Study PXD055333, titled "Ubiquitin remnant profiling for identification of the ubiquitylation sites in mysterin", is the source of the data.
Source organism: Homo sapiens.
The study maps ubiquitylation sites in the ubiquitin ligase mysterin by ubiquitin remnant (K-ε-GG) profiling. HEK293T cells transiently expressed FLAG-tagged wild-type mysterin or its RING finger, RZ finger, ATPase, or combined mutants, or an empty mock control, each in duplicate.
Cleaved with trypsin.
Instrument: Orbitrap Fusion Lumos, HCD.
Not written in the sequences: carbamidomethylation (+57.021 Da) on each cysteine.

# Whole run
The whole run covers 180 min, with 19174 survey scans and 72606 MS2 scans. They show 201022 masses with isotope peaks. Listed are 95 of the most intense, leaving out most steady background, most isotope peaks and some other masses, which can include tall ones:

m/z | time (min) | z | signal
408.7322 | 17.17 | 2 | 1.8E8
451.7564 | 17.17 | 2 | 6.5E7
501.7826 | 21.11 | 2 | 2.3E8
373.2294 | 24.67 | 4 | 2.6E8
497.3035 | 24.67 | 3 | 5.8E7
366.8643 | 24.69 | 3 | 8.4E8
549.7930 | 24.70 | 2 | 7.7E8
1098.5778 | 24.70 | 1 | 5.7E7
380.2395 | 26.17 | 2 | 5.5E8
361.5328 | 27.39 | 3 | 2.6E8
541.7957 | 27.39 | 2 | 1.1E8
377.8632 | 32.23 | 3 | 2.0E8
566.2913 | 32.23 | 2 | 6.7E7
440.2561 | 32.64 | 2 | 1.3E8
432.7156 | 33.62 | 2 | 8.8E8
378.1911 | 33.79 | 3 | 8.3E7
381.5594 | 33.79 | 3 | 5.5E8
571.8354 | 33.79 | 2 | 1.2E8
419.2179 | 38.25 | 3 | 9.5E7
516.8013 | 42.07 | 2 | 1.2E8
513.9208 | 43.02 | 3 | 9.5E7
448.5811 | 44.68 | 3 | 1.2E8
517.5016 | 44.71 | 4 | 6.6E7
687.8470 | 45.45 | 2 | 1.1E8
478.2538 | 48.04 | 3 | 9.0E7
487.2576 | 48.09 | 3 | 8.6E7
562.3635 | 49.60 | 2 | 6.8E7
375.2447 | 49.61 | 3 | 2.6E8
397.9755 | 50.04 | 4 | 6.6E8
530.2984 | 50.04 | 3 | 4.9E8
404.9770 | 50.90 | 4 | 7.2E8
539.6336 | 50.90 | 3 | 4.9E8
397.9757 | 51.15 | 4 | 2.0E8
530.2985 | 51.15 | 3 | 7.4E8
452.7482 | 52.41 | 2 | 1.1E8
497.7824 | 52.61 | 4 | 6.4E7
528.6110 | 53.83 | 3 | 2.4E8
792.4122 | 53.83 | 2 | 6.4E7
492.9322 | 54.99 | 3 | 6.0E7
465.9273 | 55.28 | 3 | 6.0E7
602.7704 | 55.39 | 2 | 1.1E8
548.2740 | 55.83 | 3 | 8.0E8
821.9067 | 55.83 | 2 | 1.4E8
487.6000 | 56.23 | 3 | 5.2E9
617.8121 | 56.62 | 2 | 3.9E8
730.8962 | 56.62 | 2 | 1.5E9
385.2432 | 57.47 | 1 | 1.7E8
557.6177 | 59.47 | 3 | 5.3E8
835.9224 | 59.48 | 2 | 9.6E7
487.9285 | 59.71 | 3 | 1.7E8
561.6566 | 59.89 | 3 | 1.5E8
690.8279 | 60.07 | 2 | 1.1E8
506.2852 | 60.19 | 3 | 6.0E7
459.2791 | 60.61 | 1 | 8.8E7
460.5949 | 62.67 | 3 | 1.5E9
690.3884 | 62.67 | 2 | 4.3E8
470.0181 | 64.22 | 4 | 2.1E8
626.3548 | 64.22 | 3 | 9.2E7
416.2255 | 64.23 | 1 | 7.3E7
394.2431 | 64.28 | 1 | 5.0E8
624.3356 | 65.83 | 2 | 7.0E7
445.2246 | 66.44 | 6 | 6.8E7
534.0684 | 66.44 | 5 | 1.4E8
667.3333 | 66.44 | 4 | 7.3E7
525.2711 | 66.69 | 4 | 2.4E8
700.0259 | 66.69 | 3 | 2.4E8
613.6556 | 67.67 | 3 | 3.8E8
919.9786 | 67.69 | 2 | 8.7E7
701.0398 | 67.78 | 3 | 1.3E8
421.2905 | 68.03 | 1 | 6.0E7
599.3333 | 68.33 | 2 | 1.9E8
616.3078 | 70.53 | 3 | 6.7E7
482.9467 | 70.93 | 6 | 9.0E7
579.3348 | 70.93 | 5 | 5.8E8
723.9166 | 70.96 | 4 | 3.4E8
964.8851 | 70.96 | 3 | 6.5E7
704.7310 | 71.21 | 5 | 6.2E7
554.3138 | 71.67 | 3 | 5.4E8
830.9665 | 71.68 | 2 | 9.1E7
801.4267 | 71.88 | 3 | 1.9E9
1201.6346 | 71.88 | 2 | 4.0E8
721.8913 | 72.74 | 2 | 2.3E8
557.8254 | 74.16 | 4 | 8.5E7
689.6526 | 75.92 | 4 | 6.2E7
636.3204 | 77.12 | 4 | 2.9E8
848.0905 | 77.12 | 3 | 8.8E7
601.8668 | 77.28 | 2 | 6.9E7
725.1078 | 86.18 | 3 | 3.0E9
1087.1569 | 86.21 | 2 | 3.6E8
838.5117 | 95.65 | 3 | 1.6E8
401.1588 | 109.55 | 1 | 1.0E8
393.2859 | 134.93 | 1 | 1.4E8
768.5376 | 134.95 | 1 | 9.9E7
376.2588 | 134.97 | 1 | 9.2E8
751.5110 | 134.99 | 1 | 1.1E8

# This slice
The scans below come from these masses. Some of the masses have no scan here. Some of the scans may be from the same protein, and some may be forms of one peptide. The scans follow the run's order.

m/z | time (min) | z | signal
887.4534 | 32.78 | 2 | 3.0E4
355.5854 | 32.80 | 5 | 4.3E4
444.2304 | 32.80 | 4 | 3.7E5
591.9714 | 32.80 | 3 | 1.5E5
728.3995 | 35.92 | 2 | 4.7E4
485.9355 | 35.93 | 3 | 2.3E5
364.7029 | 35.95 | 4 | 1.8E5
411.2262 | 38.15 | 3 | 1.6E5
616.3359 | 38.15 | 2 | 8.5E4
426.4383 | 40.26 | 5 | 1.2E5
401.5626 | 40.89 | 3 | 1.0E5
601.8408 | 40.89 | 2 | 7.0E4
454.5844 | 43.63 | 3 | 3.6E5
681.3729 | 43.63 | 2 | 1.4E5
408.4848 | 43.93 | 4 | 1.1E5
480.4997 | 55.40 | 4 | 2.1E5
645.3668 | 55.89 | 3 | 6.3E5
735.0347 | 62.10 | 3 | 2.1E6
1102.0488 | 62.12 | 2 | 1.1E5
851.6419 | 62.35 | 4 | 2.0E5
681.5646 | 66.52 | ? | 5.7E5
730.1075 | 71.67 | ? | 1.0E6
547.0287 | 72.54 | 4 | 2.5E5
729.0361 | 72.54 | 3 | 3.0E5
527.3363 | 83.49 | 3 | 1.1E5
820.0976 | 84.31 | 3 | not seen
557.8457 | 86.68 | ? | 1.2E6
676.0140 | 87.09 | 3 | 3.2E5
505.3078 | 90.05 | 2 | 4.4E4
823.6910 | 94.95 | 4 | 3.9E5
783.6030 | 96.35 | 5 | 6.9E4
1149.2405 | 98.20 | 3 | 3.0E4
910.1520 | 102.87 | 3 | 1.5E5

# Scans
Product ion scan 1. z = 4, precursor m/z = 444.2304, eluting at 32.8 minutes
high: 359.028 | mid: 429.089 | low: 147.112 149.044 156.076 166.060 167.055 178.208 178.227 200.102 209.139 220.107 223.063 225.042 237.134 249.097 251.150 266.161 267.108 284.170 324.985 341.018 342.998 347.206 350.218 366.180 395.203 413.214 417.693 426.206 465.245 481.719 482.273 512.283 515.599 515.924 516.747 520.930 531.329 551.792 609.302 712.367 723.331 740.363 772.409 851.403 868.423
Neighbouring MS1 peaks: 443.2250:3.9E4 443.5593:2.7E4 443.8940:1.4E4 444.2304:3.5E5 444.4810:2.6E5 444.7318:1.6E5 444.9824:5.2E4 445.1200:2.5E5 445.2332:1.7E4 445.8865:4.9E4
Identified fragments: 147.112 y1, 284.170 y2, 413.214 y3, 512.283 y4, 740.363 y6, 868.423 y7, 237.134 b2, 350.218 b3, 465.245 b4, 266.161 y2-H2O, 395.203 y3-H2O, 609.302 y5-NH3, 723.331 y6-NH3, 851.403 y7-NH3, 426.206 y7-NH3(2+), 209.139 a2
Hits:
- VHLDK(+114.04)AQQNNVEHK, probability 99%

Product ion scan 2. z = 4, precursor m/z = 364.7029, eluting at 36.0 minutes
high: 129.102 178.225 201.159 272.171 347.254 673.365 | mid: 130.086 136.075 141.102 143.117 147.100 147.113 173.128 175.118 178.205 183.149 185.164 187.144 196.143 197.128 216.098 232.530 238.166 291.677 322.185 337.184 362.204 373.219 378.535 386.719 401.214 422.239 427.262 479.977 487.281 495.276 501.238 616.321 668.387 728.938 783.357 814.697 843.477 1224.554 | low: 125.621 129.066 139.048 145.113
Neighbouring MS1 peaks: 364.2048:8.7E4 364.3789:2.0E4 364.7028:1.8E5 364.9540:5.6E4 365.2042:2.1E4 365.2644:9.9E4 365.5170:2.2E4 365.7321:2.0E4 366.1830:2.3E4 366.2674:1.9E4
Identified fragments: 175.118 y1, 272.171 y2, 401.214 y3, 673.365 y6, 337.184 y6(2+), 386.719 y7(2+), 843.477 y8, 422.239 y8(2+)
Hits:
- QLEK(+114.04)AVSGKEPR, probability 99%

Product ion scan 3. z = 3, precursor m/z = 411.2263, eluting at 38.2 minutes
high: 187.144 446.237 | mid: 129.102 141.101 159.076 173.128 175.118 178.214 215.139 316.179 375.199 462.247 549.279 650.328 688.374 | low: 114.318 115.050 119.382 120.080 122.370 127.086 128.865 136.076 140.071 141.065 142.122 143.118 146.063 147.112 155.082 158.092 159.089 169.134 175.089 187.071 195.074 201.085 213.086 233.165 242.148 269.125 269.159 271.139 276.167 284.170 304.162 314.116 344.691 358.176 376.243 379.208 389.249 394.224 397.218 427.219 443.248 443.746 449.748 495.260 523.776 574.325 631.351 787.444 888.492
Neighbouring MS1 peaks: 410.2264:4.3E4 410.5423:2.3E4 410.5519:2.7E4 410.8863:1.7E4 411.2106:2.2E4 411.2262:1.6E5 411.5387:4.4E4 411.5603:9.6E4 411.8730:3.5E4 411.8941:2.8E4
Identified fragments: 175.118 y1, 304.162 y2, 375.199 y3, 446.237 y4, 688.374 y5, 344.691 y5(2+), 787.444 y6, 394.224 y6(2+), 888.492 y7, 215.139 b2, 158.092 y1-NH3, 358.176 y3-NH3, 427.219 b4-H2O, 187.144 a2, 201.085 internal AE, 443.248 internal IETV
Hits:
- TIETVK(+114.04)AAER, probability 99%

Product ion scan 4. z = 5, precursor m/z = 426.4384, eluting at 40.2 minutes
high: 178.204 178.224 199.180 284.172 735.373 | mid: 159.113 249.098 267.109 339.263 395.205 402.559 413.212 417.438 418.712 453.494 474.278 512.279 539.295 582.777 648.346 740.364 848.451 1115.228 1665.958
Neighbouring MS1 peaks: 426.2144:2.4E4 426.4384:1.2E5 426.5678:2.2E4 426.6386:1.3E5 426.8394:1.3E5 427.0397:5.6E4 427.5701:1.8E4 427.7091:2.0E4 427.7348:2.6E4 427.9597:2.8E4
Against scan 1, the neutral mass is about 354.26 Da heavier. Shared peaks include scan 1's y2, y3, y4 and y6.
Identified fragments: 284.172 y2, 413.212 y3, 512.279 y4, 740.364 y6, 395.205 y3-H2O, 199.180 a2
Hits:
- LIK(+114.04)VHLDKAQQNNVEHK, probability 55%
- LIKVHLDK(+114.04)AQQNNVEHK, probability 30%

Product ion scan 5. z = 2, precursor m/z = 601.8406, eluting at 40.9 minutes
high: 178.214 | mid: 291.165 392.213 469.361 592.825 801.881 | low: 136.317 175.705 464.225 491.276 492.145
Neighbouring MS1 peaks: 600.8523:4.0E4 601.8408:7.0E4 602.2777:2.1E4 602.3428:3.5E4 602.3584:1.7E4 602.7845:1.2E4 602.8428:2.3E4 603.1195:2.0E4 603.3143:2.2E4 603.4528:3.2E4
Identified fragments: 291.165 y3, 392.213 y4, 491.276 y5, 592.825 precursor-H2O(2+)
Hits:
- EK(+114.04)NLLVTSGK, probability 90%

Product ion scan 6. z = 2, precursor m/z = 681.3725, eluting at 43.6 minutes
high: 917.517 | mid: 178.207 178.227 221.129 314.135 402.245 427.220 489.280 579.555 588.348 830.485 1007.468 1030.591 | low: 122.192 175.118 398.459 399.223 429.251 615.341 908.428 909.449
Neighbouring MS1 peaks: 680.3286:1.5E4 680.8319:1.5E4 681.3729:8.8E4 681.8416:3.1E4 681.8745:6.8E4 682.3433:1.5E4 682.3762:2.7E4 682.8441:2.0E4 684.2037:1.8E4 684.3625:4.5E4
Identified fragments: 175.118 y1, 402.245 y3, 489.280 y4, 588.348 y5, 830.485 y6, 917.517 y7, 1030.591 y8, 314.135 b3-H2O, 427.220 b4-H2O
Hits:
- ETTISK(+114.04)VSQVR, probability 99%

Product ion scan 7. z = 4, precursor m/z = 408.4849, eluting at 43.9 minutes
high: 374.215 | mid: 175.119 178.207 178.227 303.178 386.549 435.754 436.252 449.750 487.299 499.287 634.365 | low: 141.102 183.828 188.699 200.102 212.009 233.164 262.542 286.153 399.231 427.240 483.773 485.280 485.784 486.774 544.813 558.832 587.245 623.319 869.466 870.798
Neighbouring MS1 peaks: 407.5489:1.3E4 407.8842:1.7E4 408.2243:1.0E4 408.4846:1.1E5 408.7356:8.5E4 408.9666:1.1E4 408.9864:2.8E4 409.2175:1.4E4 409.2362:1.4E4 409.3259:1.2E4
Identified fragments: 175.119 y1, 303.178 y2, 374.215 y3, 487.299 y4, 634.365 y5, 485.280 y8(2+), 449.750 b7(2+), 499.287 b8(2+), 286.153 y2-NH3, 200.102 internal AQ, 485.784 y8(2+) isotope
Hits:
- K(+114.04)FSGKHVVFIAQR, probability 75%
- KFSGK(+114.04)HVVFIAQR, probability 20%

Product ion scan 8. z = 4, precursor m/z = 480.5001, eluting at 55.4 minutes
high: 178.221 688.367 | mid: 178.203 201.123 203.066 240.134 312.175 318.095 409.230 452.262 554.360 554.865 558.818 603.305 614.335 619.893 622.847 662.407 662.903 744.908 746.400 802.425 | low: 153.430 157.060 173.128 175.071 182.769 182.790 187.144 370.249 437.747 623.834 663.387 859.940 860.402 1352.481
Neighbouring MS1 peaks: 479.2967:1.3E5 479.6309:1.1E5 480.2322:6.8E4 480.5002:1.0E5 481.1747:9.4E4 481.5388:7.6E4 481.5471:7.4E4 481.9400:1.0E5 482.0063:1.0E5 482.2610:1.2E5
Identified fragments: 437.747 y7(2+), 558.818 y8(2+), 622.847 y9(2+), 688.367 y10(2+), 744.908 y11(2+), 802.425 y12(2+), 859.940 y13(2+), 201.123 b2, 614.335 y9-NH3(2+), 173.128 a2, 318.095 internal SDD
Hits:
- ISDDLMQK(+114.04)ISTQNRR, probability 99%

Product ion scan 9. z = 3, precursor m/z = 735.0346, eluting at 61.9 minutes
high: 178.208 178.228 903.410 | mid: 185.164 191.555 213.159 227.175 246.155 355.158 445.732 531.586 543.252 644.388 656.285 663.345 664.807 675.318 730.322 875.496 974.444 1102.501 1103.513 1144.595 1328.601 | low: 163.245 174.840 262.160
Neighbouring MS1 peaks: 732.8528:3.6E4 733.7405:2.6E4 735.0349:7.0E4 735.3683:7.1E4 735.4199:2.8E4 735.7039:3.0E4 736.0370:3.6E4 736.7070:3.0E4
Identified fragments: 246.155 y2, 675.318 y5, 903.410 y7, 974.444 y8, 1102.501 y9, 1328.601 y11, 664.807 y11(2+), 213.159 b2, 875.496 b7, 656.285 y11-NH3(2+), 185.164 a2, 355.158 internal PEQ, 1103.513 y9 isotope
Hits:
- LVSK(+114.04)SVFPEQANNNEWAR, probability 90%

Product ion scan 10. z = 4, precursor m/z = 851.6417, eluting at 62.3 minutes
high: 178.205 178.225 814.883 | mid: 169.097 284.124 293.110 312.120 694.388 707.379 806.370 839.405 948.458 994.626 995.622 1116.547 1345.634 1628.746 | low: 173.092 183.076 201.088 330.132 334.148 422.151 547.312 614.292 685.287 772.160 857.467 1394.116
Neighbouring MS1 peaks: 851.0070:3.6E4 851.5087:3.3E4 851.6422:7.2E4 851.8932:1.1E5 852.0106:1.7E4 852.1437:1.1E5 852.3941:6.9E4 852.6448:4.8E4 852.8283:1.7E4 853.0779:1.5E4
Identified fragments: 547.312 y4, 694.388 y5, 857.467 y6, 1116.547 y9, 1345.634 y11, 1628.746 y14, 814.883 y14(2+), 948.458 y17(2+), 201.088 b2, 330.132 b3, 614.292 y10-NH3(2+), 806.370 y14-NH3(2+), 183.076 b2-H2O, 312.120 b3-H2O, 173.092 a2, 169.097 internal PA, 284.124 internal PGE
Hits:
- EAEYEESVAKEDQPAVPGETQGDSYFTGK(+114.04)K, probability 90%

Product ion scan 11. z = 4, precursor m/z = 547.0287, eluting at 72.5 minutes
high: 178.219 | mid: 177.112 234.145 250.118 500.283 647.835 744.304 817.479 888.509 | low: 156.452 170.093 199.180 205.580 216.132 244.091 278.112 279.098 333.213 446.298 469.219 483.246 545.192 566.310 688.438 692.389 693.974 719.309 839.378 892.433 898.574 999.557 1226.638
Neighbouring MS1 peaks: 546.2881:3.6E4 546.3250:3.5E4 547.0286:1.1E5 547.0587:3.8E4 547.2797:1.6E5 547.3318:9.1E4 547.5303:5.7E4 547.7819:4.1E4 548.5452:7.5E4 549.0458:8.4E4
Identified fragments: 234.145 y2, 333.213 y3, 446.298 y4, 688.438 y5, 817.479 y6, 888.509 y7, 566.310 y9(2+), 647.835 y10(2+), 278.112 b2, 216.132 y2-H2O, 999.557 y8-NH3, 500.283 y8-NH3(2+), 250.118 a2
Hits:
- NYLHYSLYDQAEK(+114.04)LVSK, probability 99%

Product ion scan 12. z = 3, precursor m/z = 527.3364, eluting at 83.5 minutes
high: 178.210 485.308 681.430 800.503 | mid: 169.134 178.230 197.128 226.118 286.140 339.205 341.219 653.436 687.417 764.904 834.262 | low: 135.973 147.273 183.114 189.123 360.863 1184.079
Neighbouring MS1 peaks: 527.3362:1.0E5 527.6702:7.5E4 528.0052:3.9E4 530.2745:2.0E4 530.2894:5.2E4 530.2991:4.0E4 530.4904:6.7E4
Identified fragments: 485.308 y4, 681.430 y6, 341.219 y6(2+), 653.436 b5, 800.503 b6, 169.134 internal VP-CO, 197.128 internal VP, 226.118 internal PQ, 339.205 internal PQL
Hits:
- K(+114.04)AIIIFVPVPQLK, probability 90%

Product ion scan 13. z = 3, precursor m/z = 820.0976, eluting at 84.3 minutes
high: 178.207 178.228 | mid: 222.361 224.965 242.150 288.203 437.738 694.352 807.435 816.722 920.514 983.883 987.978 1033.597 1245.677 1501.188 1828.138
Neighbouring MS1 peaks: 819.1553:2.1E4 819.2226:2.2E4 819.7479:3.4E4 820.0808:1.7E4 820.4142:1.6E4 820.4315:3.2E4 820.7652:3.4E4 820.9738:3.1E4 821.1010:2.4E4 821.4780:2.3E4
Identified fragments: 288.203 y2, 694.352 y5, 807.435 y6, 920.514 y7, 1033.597 y8, 1245.677 y10, 242.150 b2
Hits:
- QLMK(+114.04)QQDLNPDLILQYDIR, probability 90%

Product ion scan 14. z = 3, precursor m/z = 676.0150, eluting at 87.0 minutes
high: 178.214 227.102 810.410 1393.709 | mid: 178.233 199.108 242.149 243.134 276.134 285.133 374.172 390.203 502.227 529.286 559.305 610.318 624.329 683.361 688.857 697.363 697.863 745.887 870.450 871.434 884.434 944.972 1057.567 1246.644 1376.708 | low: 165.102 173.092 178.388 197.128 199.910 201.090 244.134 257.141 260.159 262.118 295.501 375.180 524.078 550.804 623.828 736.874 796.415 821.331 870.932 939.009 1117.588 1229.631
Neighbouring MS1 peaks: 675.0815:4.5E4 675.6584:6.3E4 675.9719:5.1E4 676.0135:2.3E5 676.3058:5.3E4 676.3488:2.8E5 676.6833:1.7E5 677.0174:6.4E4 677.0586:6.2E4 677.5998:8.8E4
Identified fragments: 260.159 y2, 1117.588 b9, 559.305 b9(2+), 1246.644 b10, 623.828 b10(2+), 1393.709 b11, 697.363 b11(2+), 745.887 b12(2+), 810.410 b13(2+), 242.149 y2-H2O, 243.134 y2-NH3, 390.203 y3-NH3, 1229.631 b10-NH3, 1376.708 b11-NH3, 688.857 b11-NH3(2+), 736.874 b12-H2O(2+), 374.172 internal EFP, 502.227 internal PEFQ, 624.329 b10(2+) isotope, 697.863 b11(2+) isotope
Hits:
- K(+114.04)LTGKDVNFEFPEFQL, probability 80%
- KLTGK(+114.04)DVNFEFPEFQL, probability 10%

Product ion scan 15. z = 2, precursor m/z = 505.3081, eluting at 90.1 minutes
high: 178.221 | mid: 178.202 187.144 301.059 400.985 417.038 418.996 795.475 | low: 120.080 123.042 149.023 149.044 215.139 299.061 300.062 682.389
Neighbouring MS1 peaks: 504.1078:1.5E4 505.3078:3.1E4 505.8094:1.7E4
Identified fragments: 682.389 y6, 795.475 y7, 215.139 b2, 187.144 a2, 120.080 imm(F)
Hits:
- TLLGFFLAK, probability 75%

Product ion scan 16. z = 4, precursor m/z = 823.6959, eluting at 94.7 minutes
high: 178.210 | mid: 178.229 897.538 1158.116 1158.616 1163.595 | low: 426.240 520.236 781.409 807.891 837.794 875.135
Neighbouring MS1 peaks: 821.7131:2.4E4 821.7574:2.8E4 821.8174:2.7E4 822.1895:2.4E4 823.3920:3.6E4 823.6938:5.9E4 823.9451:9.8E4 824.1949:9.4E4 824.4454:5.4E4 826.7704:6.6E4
Identified fragments: 897.538 y8, 1158.116 y19(2+), 837.794 y21(3+), 426.240 b4, 781.409 b7, 1158.616 y19(2+) isotope
Hits:
- SPQLLNQPVSWCK(+114.04)VEAMALKPDLVNVIK, probability 30%
- SPQLLNQPVSWCKVEAMALK(+114.04)PDLVNVIK, probability 30%

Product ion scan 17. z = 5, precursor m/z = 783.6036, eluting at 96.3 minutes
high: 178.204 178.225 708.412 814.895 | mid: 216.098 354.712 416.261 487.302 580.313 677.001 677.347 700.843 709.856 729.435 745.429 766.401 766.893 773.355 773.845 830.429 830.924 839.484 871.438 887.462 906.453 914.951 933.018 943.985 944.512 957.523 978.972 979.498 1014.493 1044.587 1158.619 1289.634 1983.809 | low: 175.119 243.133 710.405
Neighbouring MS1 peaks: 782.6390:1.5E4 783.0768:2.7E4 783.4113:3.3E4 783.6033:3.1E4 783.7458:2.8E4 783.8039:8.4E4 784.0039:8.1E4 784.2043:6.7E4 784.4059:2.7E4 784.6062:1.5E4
Identified fragments: 175.119 y1, 416.261 y3, 487.302 y4, 729.435 y5, 1044.587 y8, 1158.619 y9, 709.856 y11(2+), 766.401 y12(2+), 830.924 y13(2+), 887.462 y14(2+), 943.985 y15(2+), 814.895 b15(2+), 871.438 b16(2+), 914.951 b17(2+), 978.972 b18(2+), 1014.493 b19(2+), 700.843 y11-H2O(2+), 906.453 b17-NH3(2+), 216.098 internal SQ, 243.133 internal LE
Hits:
- IVKPN(+0.98)GEKPDEFESGISQALLELEMNSDLK(+114.04)AQLR, probability 90%

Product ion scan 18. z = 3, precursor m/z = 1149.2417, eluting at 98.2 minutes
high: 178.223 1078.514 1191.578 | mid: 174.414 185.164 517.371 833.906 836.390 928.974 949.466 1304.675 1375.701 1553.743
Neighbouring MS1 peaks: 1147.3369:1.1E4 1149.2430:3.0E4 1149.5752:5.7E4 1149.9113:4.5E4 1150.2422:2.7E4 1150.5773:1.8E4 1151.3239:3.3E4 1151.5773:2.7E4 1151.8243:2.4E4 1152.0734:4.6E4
Identified fragments: 836.390 y7, 949.466 y8, 1078.514 y9, 1191.578 y10, 1304.675 y11, 1375.701 y12, 185.164 a2
Hits:
- IVK(+114.04)PN(+0.98)GEKPDEFESGISQALLELEMNSDLK, probability 50%
- IVK(+114.04)PNGEKPDEFESGISQALLELEMNSDLK isolated at M+1, probability 5%

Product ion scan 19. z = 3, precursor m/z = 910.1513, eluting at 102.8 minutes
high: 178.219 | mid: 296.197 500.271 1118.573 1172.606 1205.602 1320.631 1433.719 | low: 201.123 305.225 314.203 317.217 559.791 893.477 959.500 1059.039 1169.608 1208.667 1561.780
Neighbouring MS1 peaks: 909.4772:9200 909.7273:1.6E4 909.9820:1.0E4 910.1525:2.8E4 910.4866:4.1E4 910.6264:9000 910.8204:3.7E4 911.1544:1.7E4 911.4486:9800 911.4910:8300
Identified fragments: 317.217 y3, 1118.573 y10, 559.791 y10(2+), 1205.602 y11, 1320.631 y12, 1433.719 y13, 1561.780 y14, 1172.606 y20(2+), 201.123 b2, 500.271 b5, 296.197 b3-H2O
Hits:
- ISLADIAQK(+114.04)LQLDSPEDAEFIVAK, probability 90%

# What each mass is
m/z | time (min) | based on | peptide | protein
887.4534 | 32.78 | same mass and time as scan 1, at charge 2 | VHLDK(+114.04)AQQNNVEHK | RPS7
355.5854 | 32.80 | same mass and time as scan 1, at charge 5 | VHLDK(+114.04)AQQNNVEHK | RPS7
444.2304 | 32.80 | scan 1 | VHLDK(+114.04)AQQNNVEHK | RPS7
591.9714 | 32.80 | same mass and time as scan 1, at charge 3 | VHLDK(+114.04)AQQNNVEHK | RPS7
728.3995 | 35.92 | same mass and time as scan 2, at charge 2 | QLEK(+114.04)AVSGKEPR | PSMD3
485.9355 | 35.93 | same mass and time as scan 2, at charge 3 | QLEK(+114.04)AVSGKEPR | PSMD3
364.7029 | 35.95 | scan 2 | QLEK(+114.04)AVSGKEPR | PSMD3
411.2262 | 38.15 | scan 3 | TIETVK(+114.04)AAER | WDR3
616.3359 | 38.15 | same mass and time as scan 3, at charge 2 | TIETVK(+114.04)AAER | WDR3
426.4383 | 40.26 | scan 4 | LIK(+114.04)VHLDKAQQNNVEHK (site uncertain) | RPS7
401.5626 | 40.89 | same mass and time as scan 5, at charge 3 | EK(+114.04)NLLVTSGK | WDR3
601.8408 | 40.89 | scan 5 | EK(+114.04)NLLVTSGK | WDR3
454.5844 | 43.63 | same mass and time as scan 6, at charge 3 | ETTISK(+114.04)VSQVR | WDR3
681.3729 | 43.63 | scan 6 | ETTISK(+114.04)VSQVR | WDR3
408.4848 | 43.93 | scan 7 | K(+114.04)FSGKHVVFIAQR (site uncertain) | RPS7
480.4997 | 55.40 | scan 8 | ISDDLMQK(+114.04)ISTQNRR | PSMD3
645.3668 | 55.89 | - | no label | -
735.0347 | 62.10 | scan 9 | LVSK(+114.04)SVFPEQANNNEWAR | PSMD3
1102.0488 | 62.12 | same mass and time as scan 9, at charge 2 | LVSK(+114.04)SVFPEQANNNEWAR | PSMD3
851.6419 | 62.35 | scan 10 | EAEYEESVAKEDQPAVPGETQGDSYFTGK(+114.04)K | WDR3
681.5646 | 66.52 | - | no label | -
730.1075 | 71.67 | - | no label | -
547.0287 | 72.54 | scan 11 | NYLHYSLYDQAEK(+114.04)LVSK | PSMD3
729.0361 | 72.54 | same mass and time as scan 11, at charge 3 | NYLHYSLYDQAEK(+114.04)LVSK | PSMD3
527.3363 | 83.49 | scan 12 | K(+114.04)AIIIFVPVPQLK | RPS7
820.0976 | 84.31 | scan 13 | QLMK(+114.04)QQDLNPDLILQYDIR | POLA1
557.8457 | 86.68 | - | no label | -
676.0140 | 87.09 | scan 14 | K(+114.04)LTGKDVNFEFPEFQL (site uncertain) | RPS7
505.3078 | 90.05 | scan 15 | TLLGFFLAK (uncertain) | POLA1, if the peptide is right
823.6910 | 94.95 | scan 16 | SPQLLNQPVSWCK(+114.04)VEAMALKPDLVNVIK (only a guess) | POLA1, if the peptide is right
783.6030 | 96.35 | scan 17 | IVKPN(+0.98)GEKPDEFESGISQALLELEMNSDLK(+114.04)AQLR | RPS7
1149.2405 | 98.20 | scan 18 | IVK(+114.04)PN(+0.98)GEKPDEFESGISQALLELEMNSDLK (only a guess) | RPS7, if the peptide is right
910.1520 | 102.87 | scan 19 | ISLADIAQK(+114.04)LQLDSPEDAEFIVAK | PSMD3

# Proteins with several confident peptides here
- Scans 1, 4, 7, 12, 14 and 17: 6 peptides of Small ribosomal subunit protein eS7 (RPS7, P62081). These scans cover residues 8-41, 58-70, 86-98, 153-169 and 179-194 of its 194 residues. Scan 18 may belong here too.
- Scans 2, 8, 9, 11 and 19: 5 peptides of 26S proteasome non-ATPase regulatory subunit 3 (PSMD3, O43242). These scans cover residues 81-92, 187-201, 257-287 and 417-440 of its 534 residues.
- Scans 3, 5, 6 and 10: 4 peptides of WD repeat-containing protein 3 (WDR3, Q9UNX4). These scans cover residues 160-169, 720-759 and 882-892 of its 943 residues.